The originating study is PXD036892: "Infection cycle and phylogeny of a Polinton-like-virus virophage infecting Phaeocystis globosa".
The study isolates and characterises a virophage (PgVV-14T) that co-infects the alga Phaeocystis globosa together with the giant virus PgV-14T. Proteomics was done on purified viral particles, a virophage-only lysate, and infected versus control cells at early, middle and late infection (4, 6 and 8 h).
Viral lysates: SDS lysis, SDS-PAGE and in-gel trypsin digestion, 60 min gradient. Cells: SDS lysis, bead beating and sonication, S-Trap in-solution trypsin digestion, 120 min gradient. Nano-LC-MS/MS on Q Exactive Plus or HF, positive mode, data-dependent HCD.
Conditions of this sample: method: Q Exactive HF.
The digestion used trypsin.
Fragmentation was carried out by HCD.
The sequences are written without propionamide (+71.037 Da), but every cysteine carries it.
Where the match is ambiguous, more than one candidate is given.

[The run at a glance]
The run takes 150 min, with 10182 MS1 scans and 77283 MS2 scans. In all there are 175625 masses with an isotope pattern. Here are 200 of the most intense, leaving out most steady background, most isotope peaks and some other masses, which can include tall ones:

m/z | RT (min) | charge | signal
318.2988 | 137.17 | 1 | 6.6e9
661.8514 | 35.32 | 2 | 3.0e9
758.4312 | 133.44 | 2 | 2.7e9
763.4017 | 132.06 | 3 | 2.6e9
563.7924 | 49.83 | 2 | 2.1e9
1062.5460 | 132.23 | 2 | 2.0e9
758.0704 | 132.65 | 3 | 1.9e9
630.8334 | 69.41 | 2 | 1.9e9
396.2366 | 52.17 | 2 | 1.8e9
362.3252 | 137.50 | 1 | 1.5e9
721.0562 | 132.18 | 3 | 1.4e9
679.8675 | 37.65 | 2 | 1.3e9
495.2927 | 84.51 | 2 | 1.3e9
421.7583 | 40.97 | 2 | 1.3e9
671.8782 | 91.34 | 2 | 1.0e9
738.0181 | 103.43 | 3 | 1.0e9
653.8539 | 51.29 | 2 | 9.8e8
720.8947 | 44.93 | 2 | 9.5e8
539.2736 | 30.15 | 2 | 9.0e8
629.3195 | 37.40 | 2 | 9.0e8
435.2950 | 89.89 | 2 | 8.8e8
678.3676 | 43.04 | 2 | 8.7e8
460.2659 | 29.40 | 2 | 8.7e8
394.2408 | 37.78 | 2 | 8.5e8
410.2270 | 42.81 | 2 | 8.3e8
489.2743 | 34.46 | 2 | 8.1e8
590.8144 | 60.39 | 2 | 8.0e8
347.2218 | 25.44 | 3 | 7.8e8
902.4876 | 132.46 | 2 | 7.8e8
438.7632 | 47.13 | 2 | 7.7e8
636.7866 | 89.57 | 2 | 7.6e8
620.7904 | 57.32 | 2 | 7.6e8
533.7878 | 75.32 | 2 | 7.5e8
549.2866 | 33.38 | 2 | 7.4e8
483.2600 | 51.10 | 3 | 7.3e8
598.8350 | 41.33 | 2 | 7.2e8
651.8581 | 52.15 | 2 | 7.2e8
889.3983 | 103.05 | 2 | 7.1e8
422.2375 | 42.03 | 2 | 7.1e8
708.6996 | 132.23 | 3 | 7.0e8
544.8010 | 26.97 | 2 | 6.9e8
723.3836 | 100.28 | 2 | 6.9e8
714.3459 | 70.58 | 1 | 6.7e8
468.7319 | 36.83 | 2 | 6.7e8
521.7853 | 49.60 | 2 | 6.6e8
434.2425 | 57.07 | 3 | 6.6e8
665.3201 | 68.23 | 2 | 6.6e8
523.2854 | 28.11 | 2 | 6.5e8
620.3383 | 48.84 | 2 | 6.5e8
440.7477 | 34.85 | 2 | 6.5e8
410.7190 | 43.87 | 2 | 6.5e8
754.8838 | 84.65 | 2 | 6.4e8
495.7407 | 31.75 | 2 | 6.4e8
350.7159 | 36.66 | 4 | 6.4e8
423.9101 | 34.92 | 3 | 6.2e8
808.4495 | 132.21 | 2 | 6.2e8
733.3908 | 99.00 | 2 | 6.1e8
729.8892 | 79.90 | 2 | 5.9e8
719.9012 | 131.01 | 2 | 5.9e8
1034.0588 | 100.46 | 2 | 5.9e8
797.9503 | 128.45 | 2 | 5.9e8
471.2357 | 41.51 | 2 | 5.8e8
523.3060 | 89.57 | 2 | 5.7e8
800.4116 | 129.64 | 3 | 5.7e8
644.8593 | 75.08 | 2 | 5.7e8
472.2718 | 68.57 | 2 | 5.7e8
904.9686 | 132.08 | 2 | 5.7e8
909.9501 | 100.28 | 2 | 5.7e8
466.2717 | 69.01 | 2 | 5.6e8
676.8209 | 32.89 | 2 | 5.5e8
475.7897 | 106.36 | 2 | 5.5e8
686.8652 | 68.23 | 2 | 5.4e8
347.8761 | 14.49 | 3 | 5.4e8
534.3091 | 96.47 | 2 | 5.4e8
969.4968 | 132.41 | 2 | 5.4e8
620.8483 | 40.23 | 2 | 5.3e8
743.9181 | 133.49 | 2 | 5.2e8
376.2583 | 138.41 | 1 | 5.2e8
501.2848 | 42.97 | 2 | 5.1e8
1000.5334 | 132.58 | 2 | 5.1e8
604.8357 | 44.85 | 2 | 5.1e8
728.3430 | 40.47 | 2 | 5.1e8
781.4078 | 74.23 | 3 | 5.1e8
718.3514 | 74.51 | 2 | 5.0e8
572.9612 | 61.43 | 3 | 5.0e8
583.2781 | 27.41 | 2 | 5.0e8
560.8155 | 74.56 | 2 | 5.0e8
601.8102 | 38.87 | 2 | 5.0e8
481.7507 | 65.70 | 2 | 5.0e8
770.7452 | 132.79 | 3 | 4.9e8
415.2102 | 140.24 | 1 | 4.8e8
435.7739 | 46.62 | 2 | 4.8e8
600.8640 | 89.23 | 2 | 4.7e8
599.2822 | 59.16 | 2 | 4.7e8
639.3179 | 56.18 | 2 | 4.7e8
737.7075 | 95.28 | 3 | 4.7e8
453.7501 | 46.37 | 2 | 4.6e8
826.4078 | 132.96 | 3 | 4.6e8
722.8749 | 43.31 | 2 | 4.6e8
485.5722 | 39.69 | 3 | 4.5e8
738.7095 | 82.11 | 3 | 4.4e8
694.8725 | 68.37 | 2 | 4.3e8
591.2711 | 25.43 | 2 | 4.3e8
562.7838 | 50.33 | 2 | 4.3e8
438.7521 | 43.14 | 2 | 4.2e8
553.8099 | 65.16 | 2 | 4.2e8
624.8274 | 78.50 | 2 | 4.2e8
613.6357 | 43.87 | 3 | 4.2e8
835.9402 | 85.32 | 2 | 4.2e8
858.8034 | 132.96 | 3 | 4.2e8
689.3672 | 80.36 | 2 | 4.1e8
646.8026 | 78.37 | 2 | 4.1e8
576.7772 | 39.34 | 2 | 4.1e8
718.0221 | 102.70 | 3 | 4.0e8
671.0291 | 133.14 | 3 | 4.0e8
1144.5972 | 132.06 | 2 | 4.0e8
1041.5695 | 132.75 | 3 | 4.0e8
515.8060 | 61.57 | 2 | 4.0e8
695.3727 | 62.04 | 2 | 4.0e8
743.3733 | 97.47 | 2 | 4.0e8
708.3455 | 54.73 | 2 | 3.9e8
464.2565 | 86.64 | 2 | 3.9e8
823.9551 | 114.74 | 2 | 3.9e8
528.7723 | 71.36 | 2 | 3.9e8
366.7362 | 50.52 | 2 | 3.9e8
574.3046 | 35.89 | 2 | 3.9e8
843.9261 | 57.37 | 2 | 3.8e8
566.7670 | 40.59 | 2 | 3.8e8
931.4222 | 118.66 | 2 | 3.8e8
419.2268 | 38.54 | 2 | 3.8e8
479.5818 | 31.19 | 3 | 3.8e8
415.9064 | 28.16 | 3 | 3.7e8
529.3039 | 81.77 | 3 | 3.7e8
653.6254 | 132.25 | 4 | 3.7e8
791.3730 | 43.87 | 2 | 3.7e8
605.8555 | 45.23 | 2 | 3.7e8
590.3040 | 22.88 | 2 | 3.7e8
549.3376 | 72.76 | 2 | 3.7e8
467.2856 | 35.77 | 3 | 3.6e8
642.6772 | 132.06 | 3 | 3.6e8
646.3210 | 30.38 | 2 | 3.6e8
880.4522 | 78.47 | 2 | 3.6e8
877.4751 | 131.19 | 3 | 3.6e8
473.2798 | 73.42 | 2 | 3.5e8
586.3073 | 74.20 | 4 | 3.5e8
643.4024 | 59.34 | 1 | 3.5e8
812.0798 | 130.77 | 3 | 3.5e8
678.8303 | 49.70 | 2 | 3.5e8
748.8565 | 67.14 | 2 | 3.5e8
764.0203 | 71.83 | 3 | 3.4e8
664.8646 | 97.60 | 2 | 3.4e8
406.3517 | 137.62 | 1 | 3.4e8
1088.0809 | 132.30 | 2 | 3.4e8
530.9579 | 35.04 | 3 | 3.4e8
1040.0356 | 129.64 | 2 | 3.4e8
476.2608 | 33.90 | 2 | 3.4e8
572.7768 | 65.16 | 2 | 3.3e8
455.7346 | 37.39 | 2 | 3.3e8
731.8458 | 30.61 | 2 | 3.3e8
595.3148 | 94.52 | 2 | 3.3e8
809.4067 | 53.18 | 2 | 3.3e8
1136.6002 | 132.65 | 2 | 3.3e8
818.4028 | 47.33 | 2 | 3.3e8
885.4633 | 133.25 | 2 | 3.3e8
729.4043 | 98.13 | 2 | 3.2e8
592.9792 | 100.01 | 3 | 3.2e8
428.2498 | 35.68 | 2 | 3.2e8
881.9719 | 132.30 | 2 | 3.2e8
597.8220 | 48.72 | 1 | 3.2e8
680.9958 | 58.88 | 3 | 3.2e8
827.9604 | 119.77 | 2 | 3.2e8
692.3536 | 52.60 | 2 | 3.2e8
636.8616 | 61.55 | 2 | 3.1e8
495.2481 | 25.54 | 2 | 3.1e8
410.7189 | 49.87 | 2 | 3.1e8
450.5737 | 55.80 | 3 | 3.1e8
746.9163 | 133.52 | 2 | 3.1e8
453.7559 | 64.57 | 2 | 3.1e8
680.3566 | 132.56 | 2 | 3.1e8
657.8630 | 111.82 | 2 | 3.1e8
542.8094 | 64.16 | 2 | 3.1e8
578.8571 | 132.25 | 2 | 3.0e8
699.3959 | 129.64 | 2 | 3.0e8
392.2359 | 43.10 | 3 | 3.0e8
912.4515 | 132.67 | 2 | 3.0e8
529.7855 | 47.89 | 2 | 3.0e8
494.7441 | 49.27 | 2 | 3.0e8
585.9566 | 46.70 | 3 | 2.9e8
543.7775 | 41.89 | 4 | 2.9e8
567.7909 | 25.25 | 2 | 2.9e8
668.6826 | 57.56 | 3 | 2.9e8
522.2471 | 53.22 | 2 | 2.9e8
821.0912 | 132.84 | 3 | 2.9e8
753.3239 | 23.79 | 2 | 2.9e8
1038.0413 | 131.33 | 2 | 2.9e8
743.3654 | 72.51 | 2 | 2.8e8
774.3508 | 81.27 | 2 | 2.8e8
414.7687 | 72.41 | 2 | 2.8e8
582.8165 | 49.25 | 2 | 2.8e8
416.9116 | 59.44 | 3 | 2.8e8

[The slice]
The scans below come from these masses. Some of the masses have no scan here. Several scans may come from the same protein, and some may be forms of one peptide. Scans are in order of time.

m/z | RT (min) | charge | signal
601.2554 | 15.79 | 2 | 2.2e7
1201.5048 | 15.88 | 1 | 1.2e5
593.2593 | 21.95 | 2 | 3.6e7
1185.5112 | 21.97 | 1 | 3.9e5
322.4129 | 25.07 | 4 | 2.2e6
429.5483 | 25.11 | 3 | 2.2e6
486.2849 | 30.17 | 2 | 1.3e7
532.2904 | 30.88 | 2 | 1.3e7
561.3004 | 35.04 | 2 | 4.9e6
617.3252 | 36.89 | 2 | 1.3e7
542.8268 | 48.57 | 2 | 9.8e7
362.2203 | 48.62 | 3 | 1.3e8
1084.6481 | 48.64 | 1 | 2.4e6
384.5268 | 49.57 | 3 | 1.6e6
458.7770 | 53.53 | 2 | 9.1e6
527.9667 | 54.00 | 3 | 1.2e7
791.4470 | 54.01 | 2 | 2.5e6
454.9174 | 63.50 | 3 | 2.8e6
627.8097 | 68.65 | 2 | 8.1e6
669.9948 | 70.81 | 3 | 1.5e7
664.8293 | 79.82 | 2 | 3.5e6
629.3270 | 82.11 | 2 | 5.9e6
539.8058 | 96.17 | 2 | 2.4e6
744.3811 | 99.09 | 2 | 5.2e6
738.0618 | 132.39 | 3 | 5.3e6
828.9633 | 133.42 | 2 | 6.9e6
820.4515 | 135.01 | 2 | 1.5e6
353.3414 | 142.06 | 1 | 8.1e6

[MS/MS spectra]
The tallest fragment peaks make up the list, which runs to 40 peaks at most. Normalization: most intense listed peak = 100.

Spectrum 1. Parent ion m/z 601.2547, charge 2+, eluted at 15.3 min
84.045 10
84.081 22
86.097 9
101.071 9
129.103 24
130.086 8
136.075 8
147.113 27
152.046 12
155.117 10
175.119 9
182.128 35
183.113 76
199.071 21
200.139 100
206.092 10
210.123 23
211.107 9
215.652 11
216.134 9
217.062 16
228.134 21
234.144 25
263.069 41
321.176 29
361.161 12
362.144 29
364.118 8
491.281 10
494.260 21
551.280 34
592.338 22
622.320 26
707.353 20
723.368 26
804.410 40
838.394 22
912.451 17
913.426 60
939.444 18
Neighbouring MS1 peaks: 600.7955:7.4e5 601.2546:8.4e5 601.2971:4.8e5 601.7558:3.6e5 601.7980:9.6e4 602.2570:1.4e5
Best candidate: M[Oxidation]DTDTAGPYSK - 99%
Protein: Tr-type G domain-containing protein (PANT1444_LOCUS10410, A0A7S0ELL7, Phaeocystis antarctica)
Peak assignments: 147.113 y1, 234.144 y2, 494.260 y4, 551.280 y5, 622.320 y6, 723.368 y7, 838.394 y8, 939.444 y9, 263.069 b2, 364.118 b3, 129.103 y1-H2O, 130.086 y1-NH3, 216.134 y2-H2O, 199.071 b2-CH4SO, 84.081 Imm-K-NH3, 136.075 Imm-Y

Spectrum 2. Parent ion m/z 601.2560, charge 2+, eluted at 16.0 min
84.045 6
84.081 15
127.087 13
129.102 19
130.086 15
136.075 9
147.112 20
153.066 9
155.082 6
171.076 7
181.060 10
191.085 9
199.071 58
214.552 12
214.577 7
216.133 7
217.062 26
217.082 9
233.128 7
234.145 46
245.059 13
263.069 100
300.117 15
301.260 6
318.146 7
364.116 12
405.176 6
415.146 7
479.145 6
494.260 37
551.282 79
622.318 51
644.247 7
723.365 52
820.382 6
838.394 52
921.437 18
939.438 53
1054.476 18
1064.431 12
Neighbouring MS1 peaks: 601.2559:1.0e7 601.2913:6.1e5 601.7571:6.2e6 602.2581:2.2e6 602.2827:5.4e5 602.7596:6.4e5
The same precursor as scan 1. The peaks in common include scan 1's y1, y2, y4, y5, y6, y7, y8 and y9.
Best candidate: M[Oxidation]DTDTAGPYSK - 99%
Protein: Tr-type G domain-containing protein (PANT1444_LOCUS10410, A0A7S0ELL7, Phaeocystis antarctica)
Peak assignments: 147.112 y1, 234.145 y2, 494.260 y4, 551.282 y5, 622.318 y6, 723.365 y7, 838.394 y8, 939.438 y9, 1054.476 y10, 263.069 b2, 364.116 b3, 479.145 b4, 129.102 y1-H2O, 130.086 y1-NH3, 216.133 y2-H2O, 820.382 y8-H2O, 921.437 y9-H2O, 199.071 b2-CH4SO, 245.059 b2-H2O, 300.117 b3-CH4SO, 415.146 b4-CH4SO, 644.247 b7-CH4SO, 127.087 internal-GP-CO, 155.082 internal-GP, 217.082 internal-DT, 318.146 internal-GPY, 405.176 internal-GPYS, 84.081 Imm-K-NH3, 136.075 Imm-Y

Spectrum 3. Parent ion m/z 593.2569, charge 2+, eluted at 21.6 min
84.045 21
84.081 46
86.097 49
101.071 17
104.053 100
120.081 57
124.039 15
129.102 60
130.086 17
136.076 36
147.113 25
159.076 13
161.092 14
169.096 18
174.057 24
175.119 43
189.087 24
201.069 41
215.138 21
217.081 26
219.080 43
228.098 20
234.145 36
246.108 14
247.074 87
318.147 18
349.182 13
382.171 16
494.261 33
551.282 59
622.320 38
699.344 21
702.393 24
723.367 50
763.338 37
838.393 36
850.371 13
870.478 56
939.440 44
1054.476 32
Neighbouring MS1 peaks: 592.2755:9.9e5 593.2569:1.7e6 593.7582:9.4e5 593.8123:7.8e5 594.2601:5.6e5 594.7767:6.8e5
Relative to scan 1, this peptide measures about 16.00 Da lighter. Shared peaks include scan 1's y1, y2, y4, y5, y6, y7, y8 and y9. Moved by the same mass: that scan's b2 to 247.074.
Best candidate: MDTDTAGPYSK - 99%
Protein: Tr-type G domain-containing protein (PANT1444_LOCUS10410, A0A7S0ELL7, Phaeocystis antarctica)
Peak assignments: 147.113 y1, 234.145 y2, 494.261 y4, 551.282 y5, 622.320 y6, 723.367 y7, 838.393 y8, 939.440 y9, 1054.476 y10, 247.074 b2, 129.102 y1-H2O, 130.086 y1-NH3, 219.080 a2, 189.087 internal-DT-CO, 217.081 internal-DT, 318.147 internal-GPY, 84.081 Imm-K-NH3, 104.053 Imm-M, 136.076 Imm-Y

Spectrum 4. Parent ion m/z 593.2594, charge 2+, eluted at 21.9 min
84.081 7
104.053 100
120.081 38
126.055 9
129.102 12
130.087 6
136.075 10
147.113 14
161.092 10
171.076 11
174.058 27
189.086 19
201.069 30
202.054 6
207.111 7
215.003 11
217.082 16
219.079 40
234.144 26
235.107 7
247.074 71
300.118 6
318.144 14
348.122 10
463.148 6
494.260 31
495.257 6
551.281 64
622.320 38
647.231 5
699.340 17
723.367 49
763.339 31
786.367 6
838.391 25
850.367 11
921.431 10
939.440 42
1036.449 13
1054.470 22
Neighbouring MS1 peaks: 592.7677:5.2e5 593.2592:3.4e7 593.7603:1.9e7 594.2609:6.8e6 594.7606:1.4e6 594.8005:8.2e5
Same precursor as scan 3 and at about the same time. Shared peaks include that scan's y2, y4, y5, y6, y7, y8, y9 and y10.
Best candidate: MDTDTAGPYSK - 99%
Protein: Tr-type G domain-containing protein (PANT1444_LOCUS10410, A0A7S0ELL7, Phaeocystis antarctica)
Peak assignments: 147.113 y1, 234.144 y2, 494.260 y4, 551.281 y5, 622.320 y6, 723.367 y7, 838.391 y8, 939.440 y9, 1054.470 y10, 247.074 b2, 348.122 b3, 463.148 b4, 129.102 y1-H2O, 130.087 y1-NH3, 921.431 y9-H2O, 1036.449 y10-H2O, 219.079 a2, 189.086 internal-DT-CO, 217.082 internal-DT, 318.144 internal-GPY, 84.081 Imm-K-NH3, 104.053 Imm-M, 136.075 Imm-Y

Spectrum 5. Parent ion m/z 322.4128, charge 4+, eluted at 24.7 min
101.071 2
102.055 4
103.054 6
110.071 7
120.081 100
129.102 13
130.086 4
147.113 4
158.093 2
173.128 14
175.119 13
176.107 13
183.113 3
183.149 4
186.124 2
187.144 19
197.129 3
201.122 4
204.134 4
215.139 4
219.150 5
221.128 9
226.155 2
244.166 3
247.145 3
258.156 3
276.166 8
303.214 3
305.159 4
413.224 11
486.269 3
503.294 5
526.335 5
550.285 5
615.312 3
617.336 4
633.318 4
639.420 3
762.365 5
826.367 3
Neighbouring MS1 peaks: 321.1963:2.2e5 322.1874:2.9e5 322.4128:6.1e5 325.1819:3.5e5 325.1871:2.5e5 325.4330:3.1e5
Best candidate: VFTIEM[Oxidation]HHTR - 99%
Protein: Tr-type G domain-containing protein (PANT1444_LOCUS10410, A0A7S0ELL7, Phaeocystis antarctica)
Peak assignments: 175.119 y1, 276.166 y2, 413.224 y3, 550.285 y4, 826.367 y6, 247.145 b2, 158.093 y1-NH3, 258.156 y2-H2O, 633.318 y5-CH4SO, 762.365 y6-CH4SO, 219.150 a2, 187.144 internal-TI-CO, 197.129 internal-TI-H2O, 215.139 internal-TI, 102.055 Imm-E, 110.071 Imm-H, 120.081 Imm-F

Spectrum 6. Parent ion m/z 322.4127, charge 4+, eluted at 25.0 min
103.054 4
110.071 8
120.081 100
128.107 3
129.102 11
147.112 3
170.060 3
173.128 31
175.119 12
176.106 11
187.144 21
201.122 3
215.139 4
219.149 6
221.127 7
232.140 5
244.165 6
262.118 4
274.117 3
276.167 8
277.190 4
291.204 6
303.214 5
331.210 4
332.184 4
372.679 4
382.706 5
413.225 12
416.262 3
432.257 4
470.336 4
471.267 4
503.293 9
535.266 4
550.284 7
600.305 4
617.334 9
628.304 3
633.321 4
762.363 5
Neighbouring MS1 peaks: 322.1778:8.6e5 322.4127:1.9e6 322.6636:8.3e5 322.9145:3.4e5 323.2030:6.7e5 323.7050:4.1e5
Same precursor as scan 5 and at about the same time. Recurring here: scan 5's y1, y2, y3 and y4.
Best candidate: VFTIEM[Oxidation]HHTR - 90%
Protein: Tr-type G domain-containing protein (PANT1444_LOCUS10410, A0A7S0ELL7, Phaeocystis antarctica)
Peak assignments: 175.119 y1, 276.167 y2, 413.225 y3, 550.284 y4, 633.321 y5-CH4SO, 762.363 y6-CH4SO, 219.149 a2, 187.144 internal-TI-CO, 215.139 internal-TI, 110.071 Imm-H, 120.081 Imm-F

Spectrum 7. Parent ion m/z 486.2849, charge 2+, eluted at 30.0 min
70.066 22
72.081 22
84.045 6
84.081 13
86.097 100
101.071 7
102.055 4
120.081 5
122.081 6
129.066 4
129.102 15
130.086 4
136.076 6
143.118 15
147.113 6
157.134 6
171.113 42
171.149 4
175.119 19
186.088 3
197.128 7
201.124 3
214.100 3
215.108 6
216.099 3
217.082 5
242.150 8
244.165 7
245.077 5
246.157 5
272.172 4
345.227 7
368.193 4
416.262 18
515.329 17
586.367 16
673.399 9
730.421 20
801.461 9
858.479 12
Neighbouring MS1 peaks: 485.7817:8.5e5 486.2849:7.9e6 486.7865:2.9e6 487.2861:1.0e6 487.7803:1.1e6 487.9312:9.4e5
Best candidate: LGAGSAVAVAR - 99%
Protein: Radial spokehead-like protein (PANT1444_LOCUS15131, A0A7S0F3D0, Phaeocystis antarctica)
Peak assignments: 175.119 y1, 246.157 y2, 345.227 y3, 416.262 y4, 515.329 y5, 586.367 y6, 673.399 y7, 730.421 y8, 801.461 y9, 858.479 y10, 171.113 b2, 242.150 b3, 368.193 b5-H2O, 143.118 a2, 101.071 internal-GA-CO, 129.066 internal-GA, 186.088 internal-GAG, 216.099 internal-AGS, 72.081 Imm-V, 86.097 Imm-L/I

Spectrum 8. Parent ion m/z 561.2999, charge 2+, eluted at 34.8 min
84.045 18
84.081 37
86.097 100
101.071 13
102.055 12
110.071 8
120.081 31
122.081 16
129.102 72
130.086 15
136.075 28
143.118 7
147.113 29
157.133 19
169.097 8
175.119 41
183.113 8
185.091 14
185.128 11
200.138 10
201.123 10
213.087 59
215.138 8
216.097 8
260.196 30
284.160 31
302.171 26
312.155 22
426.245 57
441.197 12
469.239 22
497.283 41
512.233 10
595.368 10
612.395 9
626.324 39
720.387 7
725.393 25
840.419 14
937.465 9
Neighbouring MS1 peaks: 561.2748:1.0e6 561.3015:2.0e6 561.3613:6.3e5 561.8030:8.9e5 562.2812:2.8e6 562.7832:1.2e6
Best candidate: LAPDVEAPPGR - 98%
Protein: Methionyl-tRNA formyltransferase (PANT1444_LOCUS11335, A0A7S0EQS5, Phaeocystis antarctica)
Peak assignments: 175.119 y1, 426.245 y4, 497.283 y5, 626.324 y6, 725.393 y7, 840.419 y8, 937.465 y9, 469.239 y9++, 185.128 b2, 157.133 a2, 312.155 internal-PDV, 441.197 internal-PDVE, 512.233 internal-PDVEA, 84.045 Imm-E-H2O, 86.097 Imm-L/I, 102.055 Imm-E

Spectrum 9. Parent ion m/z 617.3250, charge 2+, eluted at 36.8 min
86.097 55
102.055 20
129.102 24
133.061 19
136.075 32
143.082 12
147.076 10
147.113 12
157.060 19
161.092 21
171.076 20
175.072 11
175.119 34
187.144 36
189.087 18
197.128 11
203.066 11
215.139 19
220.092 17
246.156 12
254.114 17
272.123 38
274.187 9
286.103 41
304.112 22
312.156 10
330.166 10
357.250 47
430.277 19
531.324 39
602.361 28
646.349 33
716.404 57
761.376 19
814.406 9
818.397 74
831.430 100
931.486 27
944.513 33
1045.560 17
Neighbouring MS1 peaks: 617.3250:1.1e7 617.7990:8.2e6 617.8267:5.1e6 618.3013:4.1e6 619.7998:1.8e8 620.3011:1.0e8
Best candidate: TSTLDNATGVVR - 99%
Protein: Acetyl-CoA carboxylase (PANT1444_LOCUS14219, A0A7S0EWT1, Phaeocystis antarctica)
Peak assignments: 175.119 y1, 274.187 y2, 430.277 y4, 531.324 y5, 602.361 y6, 716.404 y7, 831.430 y8, 944.513 y9, 1045.560 y10, 189.087 b2, 814.406 y8-NH3, 171.076 b2-H2O, 272.123 b3-H2O, 161.092 a2, 187.144 internal-TL-CO, 197.128 internal-TL-H2O, 215.139 internal-TL, 312.156 internal-TLD-H2O, 330.166 internal-TLD, 86.097 Imm-L/I

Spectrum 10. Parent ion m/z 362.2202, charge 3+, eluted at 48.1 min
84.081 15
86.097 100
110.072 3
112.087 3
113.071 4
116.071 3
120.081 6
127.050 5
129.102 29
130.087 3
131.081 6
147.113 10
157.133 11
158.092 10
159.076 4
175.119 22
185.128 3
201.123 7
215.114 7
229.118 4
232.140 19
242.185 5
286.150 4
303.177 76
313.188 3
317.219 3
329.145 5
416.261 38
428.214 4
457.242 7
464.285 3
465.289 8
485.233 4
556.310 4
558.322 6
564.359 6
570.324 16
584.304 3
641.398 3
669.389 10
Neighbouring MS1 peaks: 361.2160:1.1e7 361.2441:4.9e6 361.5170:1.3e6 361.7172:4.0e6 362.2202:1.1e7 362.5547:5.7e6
Best candidate: IKGVGDVLAGR - 98%
Protein: Tr-type G domain-containing protein (PANT1444_LOCUS10410, A0A7S0ELL7, Phaeocystis antarctica)
Peak assignments: 175.119 y1, 232.140 y2, 303.177 y3, 416.261 y4, 242.185 b2, 570.324 b6, 669.389 b7, 158.092 y1-NH3, 215.114 y2-NH3, 286.150 y3-NH3, 641.398 a7, 157.133 internal-LA-CO, 185.128 internal-LA, 329.145 internal-GVGD, 84.081 Imm-K-NH3, 86.097 Imm-L/I, 112.087 Imm-R-NH3

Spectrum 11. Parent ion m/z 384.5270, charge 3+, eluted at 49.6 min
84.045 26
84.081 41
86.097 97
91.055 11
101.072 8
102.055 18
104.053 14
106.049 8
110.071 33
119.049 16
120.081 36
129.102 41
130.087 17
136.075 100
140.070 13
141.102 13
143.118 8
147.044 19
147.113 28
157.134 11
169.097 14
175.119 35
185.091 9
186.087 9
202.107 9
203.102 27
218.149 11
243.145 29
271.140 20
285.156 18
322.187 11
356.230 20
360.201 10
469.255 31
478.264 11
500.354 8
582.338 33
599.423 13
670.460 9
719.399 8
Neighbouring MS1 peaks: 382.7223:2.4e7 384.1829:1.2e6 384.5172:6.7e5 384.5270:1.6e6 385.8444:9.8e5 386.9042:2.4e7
Best candidate: TESNHLFFR picked at isotope +1 - 99%
Protein: Acetyl-CoA carboxylase (PANT1444_LOCUS14219, A0A7S0EWT1, Phaeocystis antarctica)
Peak assignments: 175.119 y1, 322.187 y2, 469.255 y3, 582.338 y4, 719.399 y5, 360.201 y5++, 203.102 a2, 84.045 Imm-E-H2O, 86.097 Imm-L/I, 102.055 Imm-E, 110.071 Imm-H, 120.081 Imm-F

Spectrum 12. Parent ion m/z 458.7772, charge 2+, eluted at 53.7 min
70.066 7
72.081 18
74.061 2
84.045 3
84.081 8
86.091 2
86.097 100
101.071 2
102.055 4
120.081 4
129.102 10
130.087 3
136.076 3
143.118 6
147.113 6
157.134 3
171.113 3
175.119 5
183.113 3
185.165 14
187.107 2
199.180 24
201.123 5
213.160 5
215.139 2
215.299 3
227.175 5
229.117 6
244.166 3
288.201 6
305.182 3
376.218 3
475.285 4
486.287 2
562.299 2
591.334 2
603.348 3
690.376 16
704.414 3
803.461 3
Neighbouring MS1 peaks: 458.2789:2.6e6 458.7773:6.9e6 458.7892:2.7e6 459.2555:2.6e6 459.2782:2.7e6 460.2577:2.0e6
Best candidate: LLSSVELR - 80%
Protein: Acetyl-CoA carboxylase (PANT1444_LOCUS14219, A0A7S0EWT1, Phaeocystis antarctica), if the peptide is right
Peak assignments: 175.119 y1, 288.201 y2, 603.348 y5, 690.376 y6, 803.461 y7, 227.175 b2, 199.180 a2, 183.113 internal-LS-H2O, 187.107 internal-SV, 201.123 internal-LS, 229.117 internal-VE, 72.081 Imm-V, 84.045 Imm-E-H2O, 86.097 Imm-L/I, 102.055 Imm-E

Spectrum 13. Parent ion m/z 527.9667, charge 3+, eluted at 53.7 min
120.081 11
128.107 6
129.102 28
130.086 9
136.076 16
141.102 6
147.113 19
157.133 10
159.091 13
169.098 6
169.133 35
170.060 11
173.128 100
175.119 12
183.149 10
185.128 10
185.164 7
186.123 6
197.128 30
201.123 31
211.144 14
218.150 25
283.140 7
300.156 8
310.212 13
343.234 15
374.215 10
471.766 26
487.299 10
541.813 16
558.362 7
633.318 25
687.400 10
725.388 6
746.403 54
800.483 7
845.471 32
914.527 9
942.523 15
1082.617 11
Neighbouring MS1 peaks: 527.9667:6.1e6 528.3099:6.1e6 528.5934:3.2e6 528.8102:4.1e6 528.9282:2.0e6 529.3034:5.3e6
Best candidate: TVLADPANLESKPVK - 99%
Protein: Acetyl-CoA carboxylase (PANT1444_LOCUS14219, A0A7S0EWT1, Phaeocystis antarctica)
Peak assignments: 147.113 y1, 343.234 y3, 558.362 y5, 687.400 y6, 800.483 y7, 914.527 y8, 1082.617 y10, 541.813 y10++, 201.123 b2, 129.102 y1-H2O, 130.086 y1-NH3, 173.128 a2, 283.140 internal-PAN, 300.156 internal-LAD

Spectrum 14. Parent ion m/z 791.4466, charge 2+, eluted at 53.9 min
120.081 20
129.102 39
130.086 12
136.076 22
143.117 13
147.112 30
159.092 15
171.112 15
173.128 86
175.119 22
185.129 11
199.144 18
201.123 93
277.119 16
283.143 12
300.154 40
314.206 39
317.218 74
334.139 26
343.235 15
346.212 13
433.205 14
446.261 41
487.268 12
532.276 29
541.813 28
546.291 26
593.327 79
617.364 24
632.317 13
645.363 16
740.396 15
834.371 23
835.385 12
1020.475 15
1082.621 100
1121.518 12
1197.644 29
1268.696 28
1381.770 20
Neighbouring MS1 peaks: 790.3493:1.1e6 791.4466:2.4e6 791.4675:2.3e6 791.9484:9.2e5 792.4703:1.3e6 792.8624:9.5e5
The same neutral mass as scan 13, at another charge and at about the same time. Shared peaks include that scan's b2, y1, y3, y10 and y10++.
Best candidate: TVLADPANLESKPVK - 90%
Protein: Acetyl-CoA carboxylase (PANT1444_LOCUS14219, A0A7S0EWT1, Phaeocystis antarctica)
Peak assignments: 147.112 y1, 343.235 y3, 1082.621 y10, 541.813 y10++, 1197.644 y11, 1381.770 y13, 201.123 b2, 314.206 b3, 129.102 y1-H2O, 130.086 y1-NH3, 173.128 a2, 185.129 internal-LA, 300.154 internal-LAD

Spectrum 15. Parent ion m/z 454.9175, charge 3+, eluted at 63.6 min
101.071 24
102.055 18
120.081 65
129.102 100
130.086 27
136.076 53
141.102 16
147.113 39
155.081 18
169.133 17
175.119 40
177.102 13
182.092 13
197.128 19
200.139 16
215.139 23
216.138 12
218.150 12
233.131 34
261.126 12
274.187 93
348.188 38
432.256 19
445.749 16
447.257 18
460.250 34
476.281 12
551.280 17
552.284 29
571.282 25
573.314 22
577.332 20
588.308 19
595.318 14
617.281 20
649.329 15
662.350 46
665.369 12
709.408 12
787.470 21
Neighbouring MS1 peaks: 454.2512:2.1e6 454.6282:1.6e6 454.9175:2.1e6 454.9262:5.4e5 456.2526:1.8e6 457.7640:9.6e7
Best candidate: KLFTGDLQADVR - 90%
Protein: Radial spokehead-like protein (PANT1444_LOCUS15131, A0A7S0F3D0, Phaeocystis antarctica)
Peak assignments: 175.119 y1, 274.187 y2, 460.250 y4, 588.308 y5, 662.350 b6, 571.282 y5-NH3, 101.071 Imm-Q, 120.081 Imm-F

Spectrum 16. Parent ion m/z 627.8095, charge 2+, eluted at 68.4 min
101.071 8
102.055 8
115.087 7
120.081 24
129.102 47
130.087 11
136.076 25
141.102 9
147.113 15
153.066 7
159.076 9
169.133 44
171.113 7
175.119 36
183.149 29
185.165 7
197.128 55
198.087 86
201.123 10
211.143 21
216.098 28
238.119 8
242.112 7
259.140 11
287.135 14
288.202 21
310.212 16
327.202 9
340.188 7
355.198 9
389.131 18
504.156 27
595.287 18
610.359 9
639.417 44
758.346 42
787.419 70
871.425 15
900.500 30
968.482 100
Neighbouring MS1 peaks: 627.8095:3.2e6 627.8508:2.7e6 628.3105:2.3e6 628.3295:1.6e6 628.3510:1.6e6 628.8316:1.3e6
Best candidate: GSAAPLYSFGER - 99%
Protein: Acetyl-CoA carboxylase (PANT1444_LOCUS14219, A0A7S0EWT1, Phaeocystis antarctica)
Peak assignments: 175.119 y1, 595.287 y5, 758.346 y6, 871.425 y7, 968.482 y8, 216.098 b3, 287.135 b4, 198.087 b3-H2O, 259.140 a4, 159.076 internal-SA, 183.149 internal-PL-CO, 211.143 internal-PL, 102.055 Imm-E, 120.081 Imm-F, 136.076 Imm-Y

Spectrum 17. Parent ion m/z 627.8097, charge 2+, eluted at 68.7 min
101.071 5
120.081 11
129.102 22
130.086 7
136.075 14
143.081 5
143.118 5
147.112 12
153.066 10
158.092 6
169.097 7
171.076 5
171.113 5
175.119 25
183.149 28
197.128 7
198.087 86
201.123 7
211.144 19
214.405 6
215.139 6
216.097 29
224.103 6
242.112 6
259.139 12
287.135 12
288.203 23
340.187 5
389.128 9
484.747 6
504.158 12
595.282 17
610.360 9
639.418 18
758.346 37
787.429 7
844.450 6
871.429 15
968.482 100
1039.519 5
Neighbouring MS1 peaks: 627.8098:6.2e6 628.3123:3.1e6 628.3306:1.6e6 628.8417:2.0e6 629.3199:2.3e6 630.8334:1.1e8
The same precursor as scan 16 and at about the same time. Shared peaks include scan 16's b3, b4, y1, y5, y6, y7 and y8.
Best candidate: GSAAPLYSFGER - 99%
Protein: Acetyl-CoA carboxylase (PANT1444_LOCUS14219, A0A7S0EWT1, Phaeocystis antarctica)
Peak assignments: 175.119 y1, 595.282 y5, 758.346 y6, 871.429 y7, 968.482 y8, 484.747 y8++, 1039.519 y9, 216.097 b3, 287.135 b4, 158.092 y1-NH3, 198.087 b3-H2O, 259.139 a4, 143.081 internal-AA, 169.097 internal-AP, 183.149 internal-PL-CO, 211.144 internal-PL, 120.081 Imm-F, 136.075 Imm-Y

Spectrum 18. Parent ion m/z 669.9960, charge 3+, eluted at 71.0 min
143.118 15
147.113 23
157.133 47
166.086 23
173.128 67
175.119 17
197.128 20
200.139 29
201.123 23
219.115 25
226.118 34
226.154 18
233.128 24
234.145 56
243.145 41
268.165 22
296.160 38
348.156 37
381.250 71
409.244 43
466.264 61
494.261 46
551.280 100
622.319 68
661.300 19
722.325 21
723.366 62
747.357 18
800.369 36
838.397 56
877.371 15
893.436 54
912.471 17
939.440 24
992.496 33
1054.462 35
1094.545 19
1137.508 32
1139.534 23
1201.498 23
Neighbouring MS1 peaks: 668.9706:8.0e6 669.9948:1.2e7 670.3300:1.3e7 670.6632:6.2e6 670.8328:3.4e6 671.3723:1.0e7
Against scan 4, this peptide measures about 822.46 Da heavier. Shared peaks include scan 4's y2, y4, y5, y6, y7, y8, y9 and y10.
Best candidate: [Gln->pyro-Glu]-QLSIGVNKMDTDTAGPYSK - 99%
Protein: Tr-type G domain-containing protein (PANT1444_LOCUS10410, A0A7S0ELL7, Phaeocystis antarctica)
Peak assignments: 147.113 y1, 234.145 y2, 494.261 y4, 551.280 y5, 622.319 y6, 723.366 y7, 838.397 y8, 939.440 y9, 1054.462 y10, 197.128 a2, 226.118 internal-AGP, 348.156 internal-PYS

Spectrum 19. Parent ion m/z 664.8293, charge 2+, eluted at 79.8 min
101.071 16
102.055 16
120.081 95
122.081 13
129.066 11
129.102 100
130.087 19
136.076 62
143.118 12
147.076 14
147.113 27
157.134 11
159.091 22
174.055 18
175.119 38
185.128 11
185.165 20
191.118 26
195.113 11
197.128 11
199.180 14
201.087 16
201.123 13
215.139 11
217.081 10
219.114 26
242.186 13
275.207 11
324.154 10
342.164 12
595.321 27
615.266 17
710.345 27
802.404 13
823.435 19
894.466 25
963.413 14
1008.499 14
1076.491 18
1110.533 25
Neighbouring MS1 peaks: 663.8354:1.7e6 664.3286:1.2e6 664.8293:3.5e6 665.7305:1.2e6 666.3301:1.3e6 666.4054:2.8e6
Best candidate: FASEALDGYSLR - 90%
Protein: ABC transmembrane type-1 domain-containing protein (PANT1444_LOCUS14781, A0A7S0F247, Phaeocystis antarctica)
Peak assignments: 175.119 y1, 595.321 y5, 710.345 y6, 823.435 y7, 894.466 y8, 1110.533 y10, 219.114 b2, 191.118 a2, 157.134 internal-AL-CO, 185.128 internal-AL, 201.087 internal-EA, 201.123 internal-SL, 217.081 internal-SE, 102.055 Imm-E, 120.081 Imm-F, 136.076 Imm-Y

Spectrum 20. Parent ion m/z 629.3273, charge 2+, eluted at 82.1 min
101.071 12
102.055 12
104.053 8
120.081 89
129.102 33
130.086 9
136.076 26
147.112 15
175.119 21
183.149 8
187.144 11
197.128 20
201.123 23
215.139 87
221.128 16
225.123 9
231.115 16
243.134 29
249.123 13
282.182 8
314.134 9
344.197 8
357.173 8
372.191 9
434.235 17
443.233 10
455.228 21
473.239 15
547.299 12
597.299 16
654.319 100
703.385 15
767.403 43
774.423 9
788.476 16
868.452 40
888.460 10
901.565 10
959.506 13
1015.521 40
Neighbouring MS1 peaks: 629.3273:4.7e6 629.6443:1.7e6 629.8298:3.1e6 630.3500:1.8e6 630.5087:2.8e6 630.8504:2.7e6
Best candidate: EIFTLGYSTAR - 99%
Protein: Acetyl-CoA carboxylase (PANT1444_LOCUS14219, A0A7S0EWT1, Phaeocystis antarctica)
Peak assignments: 175.119 y1, 434.235 y4, 597.299 y5, 654.319 y6, 767.403 y7, 868.452 y8, 1015.521 y9, 243.134 b2, 225.123 b2-H2O, 372.191 b3-H2O, 473.239 b4-H2O, 102.055 a1, 215.139 a2, 221.128 internal-FT-CO, 249.123 internal-FT, 120.081 Imm-F, 136.076 Imm-Y
Apparently also in the isolation window: LSVANAFIGNPR, 2+, precursor 629.85. Ions: 201.123 b2, 443.233 y4, 703.385 y6, 774.423 y7, 959.506 y9

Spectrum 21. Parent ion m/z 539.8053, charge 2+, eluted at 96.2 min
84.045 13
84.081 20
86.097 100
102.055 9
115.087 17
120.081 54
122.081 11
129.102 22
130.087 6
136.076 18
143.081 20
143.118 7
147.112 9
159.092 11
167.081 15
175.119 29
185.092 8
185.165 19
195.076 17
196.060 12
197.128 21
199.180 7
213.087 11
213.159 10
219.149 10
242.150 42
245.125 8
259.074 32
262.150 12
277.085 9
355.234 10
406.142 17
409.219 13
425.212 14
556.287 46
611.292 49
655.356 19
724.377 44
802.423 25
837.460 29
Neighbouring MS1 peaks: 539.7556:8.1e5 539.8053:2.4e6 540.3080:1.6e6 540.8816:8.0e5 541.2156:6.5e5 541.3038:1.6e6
Best candidate: AAVLLWYSR - 99%
Protein: Acetyl-CoA carboxylase (PANT1444_LOCUS14219, A0A7S0EWT1, Phaeocystis antarctica)
Peak assignments: 175.119 y1, 262.150 y2, 425.212 y3, 611.292 y4, 724.377 y5, 837.460 y6, 143.081 b2, 242.150 b3, 355.234 b4, 245.125 y2-NH3, 115.087 a2, 185.165 internal-VL-CO, 213.159 internal-VL, 86.097 Imm-L/I, 136.076 Imm-Y, 159.092 Imm-W

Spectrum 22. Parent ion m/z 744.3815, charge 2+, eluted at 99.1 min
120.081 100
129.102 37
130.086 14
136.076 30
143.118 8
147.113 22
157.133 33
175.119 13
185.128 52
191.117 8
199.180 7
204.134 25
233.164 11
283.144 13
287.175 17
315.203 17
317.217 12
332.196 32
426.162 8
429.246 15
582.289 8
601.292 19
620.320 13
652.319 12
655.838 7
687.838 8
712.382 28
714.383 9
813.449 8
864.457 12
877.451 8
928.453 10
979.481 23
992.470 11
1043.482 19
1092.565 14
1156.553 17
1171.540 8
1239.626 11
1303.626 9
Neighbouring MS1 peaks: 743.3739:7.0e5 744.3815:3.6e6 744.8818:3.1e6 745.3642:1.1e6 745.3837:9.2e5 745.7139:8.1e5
Best candidate: IAFLDGNTAVM[Oxidation]LGK with a sodium ion in place of a proton (+21.982 Da) (unlocalised) - 90%
Protein: Tr-type G domain-containing protein (PANT1444_LOCUS10410, A0A7S0ELL7, Phaeocystis antarctica)
Peak assignments: 147.113 y1, 204.134 y2, 317.217 y3, 1043.482 y10, 1156.553 y11, 1303.626 y12, 652.319 y12++, 687.838 y13++, 185.128 b2, 332.196 b3, 582.289 b5, 1171.540 b11, 129.102 y1-H2O, 130.086 y1-NH3, 979.481 y10-CH4SO, 1092.565 y11-CH4SO, 1239.626 y12-CH4SO, 620.320 y12-CH4SO++, 655.838 y13-CH4SO++, 157.133 a2, 712.382 precursor-CH4SO++, 120.081 Imm-F

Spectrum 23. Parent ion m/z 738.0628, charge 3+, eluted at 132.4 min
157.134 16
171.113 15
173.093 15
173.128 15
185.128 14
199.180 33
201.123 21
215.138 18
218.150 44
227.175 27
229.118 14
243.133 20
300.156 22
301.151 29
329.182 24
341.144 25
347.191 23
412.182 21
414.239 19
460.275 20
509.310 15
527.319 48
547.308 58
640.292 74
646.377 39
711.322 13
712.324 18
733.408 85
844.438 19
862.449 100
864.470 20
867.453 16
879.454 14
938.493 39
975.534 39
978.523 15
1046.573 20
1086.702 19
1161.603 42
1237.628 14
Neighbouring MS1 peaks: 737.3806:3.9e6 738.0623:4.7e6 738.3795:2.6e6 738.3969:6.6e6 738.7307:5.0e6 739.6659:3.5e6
Best candidate: unassigned

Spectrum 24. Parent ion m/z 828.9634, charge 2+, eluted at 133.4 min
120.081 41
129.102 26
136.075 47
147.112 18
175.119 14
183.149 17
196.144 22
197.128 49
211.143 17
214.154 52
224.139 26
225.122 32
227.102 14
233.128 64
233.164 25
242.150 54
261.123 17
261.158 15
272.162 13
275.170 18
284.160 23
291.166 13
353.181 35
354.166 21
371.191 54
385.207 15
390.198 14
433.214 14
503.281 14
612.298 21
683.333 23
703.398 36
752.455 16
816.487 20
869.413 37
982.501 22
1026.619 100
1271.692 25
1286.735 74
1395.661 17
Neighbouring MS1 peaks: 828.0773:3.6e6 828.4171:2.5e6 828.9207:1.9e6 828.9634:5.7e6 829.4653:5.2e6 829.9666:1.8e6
Best candidate: QLEPYPLLSLLDQK - 99%
Protein: Acetyl-CoA carboxylase (PANT1444_LOCUS14219, A0A7S0EWT1, Phaeocystis antarctica)
Peak assignments: 147.112 y1, 275.170 y2, 390.198 y3, 503.281 y4, 703.398 y6, 816.487 y7, 1026.619 y9, 1286.735 y11, 242.150 b2, 371.191 b3, 129.102 y1-H2O, 224.139 b2-H2O, 225.122 b2-NH3, 353.181 b3-H2O, 354.166 b3-NH3, 214.154 a2, 183.149 internal-PL-CO, 211.143 internal-PL, 227.102 internal-EP, 233.128 internal-PY-CO, 261.123 internal-PY, 136.075 Imm-Y

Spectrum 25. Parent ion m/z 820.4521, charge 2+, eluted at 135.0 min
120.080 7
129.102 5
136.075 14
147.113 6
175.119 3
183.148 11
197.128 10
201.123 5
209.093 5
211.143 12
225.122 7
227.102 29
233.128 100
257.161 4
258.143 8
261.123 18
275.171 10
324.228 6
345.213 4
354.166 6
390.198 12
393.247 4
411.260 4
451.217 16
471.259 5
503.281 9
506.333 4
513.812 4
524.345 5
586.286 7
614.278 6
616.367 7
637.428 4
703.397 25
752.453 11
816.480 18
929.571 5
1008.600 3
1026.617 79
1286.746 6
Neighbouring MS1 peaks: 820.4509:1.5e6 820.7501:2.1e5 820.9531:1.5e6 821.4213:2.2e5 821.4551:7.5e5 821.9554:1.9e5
Against scan 24, the neutral mass is about 17.02 Da lighter. Recurring here: that scan's y1, y2, y3, y4, y6, y7, y9 and y11. Shifted by that mass: scan 24's b2 to 225.122, b3 to 354.166.
Best candidate: [Gln->pyro-Glu]-QLEPYPLLSLLDQK - 99%
Protein: Acetyl-CoA carboxylase (PANT1444_LOCUS14219, A0A7S0EWT1, Phaeocystis antarctica)
Peak assignments: 147.113 y1, 275.171 y2, 390.198 y3, 503.281 y4, 616.367 y5, 703.397 y6, 816.480 y7, 929.571 y8, 1026.617 y9, 513.812 y9++, 1286.746 y11, 225.122 b2, 354.166 b3, 451.217 b4, 614.278 b5, 129.102 y1-H2O, 257.161 y2-H2O, 258.143 y2-NH3, 1008.600 y9-H2O, 197.128 a2, 586.286 a5, 183.148 internal-PL-CO, 201.123 internal-LS, 209.093 internal-EP-H2O, 211.143 internal-PL, 227.102 internal-EP, 233.128 internal-PY-CO, 261.123 internal-PY, 324.228 internal-PLL, 411.260 internal-PLLS, 471.259 internal-PYPL, 524.345 internal-PLLSL, 637.428 internal-PLLSLL, 136.075 Imm-Y

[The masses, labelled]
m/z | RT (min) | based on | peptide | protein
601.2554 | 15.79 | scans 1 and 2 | M[Oxidation]DTDTAGPYSK | Tr-type G domain-containing protein (A0A7S0ELL7)
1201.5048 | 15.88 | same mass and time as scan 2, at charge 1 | M[Oxidation]DTDTAGPYSK | Tr-type G domain-containing protein (A0A7S0ELL7)
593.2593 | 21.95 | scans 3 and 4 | MDTDTAGPYSK | Tr-type G domain-containing protein (A0A7S0ELL7)
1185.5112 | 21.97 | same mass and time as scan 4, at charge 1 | MDTDTAGPYSK | Tr-type G domain-containing protein (A0A7S0ELL7)
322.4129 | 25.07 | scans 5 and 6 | VFTIEM[Oxidation]HHTR | Tr-type G domain-containing protein (A0A7S0ELL7)
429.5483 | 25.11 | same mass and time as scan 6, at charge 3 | VFTIEM[Oxidation]HHTR | Tr-type G domain-containing protein (A0A7S0ELL7)
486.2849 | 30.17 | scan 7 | LGAGSAVAVAR | Radial spokehead-like protein (A0A7S0F3D0)
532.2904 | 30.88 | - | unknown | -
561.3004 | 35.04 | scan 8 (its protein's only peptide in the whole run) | LAPDVEAPPGR | Methionyl-tRNA formyltransferase (A0A7S0EQS5) (rests on one peptide)
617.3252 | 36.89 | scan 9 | TSTLDNATGVVR | Acetyl-CoA carboxylase (A0A7S0EWT1)
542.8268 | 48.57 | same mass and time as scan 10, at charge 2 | IKGVGDVLAGR | Tr-type G domain-containing protein (A0A7S0ELL7)
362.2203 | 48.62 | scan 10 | IKGVGDVLAGR | Tr-type G domain-containing protein (A0A7S0ELL7)
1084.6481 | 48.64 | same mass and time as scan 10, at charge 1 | IKGVGDVLAGR | Tr-type G domain-containing protein (A0A7S0ELL7)
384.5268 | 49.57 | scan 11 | TESNHLFFR picked at isotope +1 | Acetyl-CoA carboxylase (A0A7S0EWT1)
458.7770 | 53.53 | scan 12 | LLSSVELR (uncertain) | Acetyl-CoA carboxylase (A0A7S0EWT1), if the peptide is right
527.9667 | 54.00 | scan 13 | TVLADPANLESKPVK | Acetyl-CoA carboxylase (A0A7S0EWT1)
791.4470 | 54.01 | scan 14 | TVLADPANLESKPVK | Acetyl-CoA carboxylase (A0A7S0EWT1)
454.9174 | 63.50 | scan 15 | KLFTGDLQADVR | Radial spokehead-like protein (A0A7S0F3D0)
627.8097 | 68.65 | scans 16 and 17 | GSAAPLYSFGER | Acetyl-CoA carboxylase (A0A7S0EWT1)
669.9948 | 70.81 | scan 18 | [Gln->pyro-Glu]-QLSIGVNKMDTDTAGPYSK | Tr-type G domain-containing protein (A0A7S0ELL7)
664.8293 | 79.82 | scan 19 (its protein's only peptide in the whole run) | FASEALDGYSLR | ABC transmembrane type-1 domain-containing protein (A0A7S0F247) (rests on one peptide)
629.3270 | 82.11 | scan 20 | EIFTLGYSTAR | Acetyl-CoA carboxylase (A0A7S0EWT1)
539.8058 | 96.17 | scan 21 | AAVLLWYSR | Acetyl-CoA carboxylase (A0A7S0EWT1)
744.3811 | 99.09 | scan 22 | IAFLDGNTAVM[Oxidation]LGK plus a sodium ion in place of a proton (+21.982 Da), site not determined | Tr-type G domain-containing protein (A0A7S0ELL7)
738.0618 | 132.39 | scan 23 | unknown | -
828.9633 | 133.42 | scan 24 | QLEPYPLLSLLDQK | Acetyl-CoA carboxylase (A0A7S0EWT1)
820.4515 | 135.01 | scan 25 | [Gln->pyro-Glu]-QLEPYPLLSLLDQK | Acetyl-CoA carboxylase (A0A7S0EWT1)
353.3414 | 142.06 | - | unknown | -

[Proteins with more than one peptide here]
- Scans 1, 2, 3, 4, 5, 6, 10, 18 and 22: 5 peptides of Tr-type G domain-containing protein (PANT1444_LOCUS10410, A0A7S0ELL7, Phaeocystis antarctica). These scans cover residues 155-173, 272-282, 310-319 and 446-459 of its 479 residues.
- Scans 7 and 15: 2 peptides of Radial spokehead-like protein (PANT1444_LOCUS15131, A0A7S0F3D0, Phaeocystis antarctica). These scans cover residues 235-246 and 371-381 of its 465 residues.
- Scans 9, 11, 13, 14, 16, 17, 20, 21, 24 and 25: 7 peptides of Acetyl-CoA carboxylase (PANT1444_LOCUS14219, A0A7S0EWT1, Phaeocystis antarctica). These scans cover residues 29-40, 43-54, 219-227, 506-514, 622-635, 870-880 and 1052-1066 of its 1322 residues. Scan 12 may belong here too.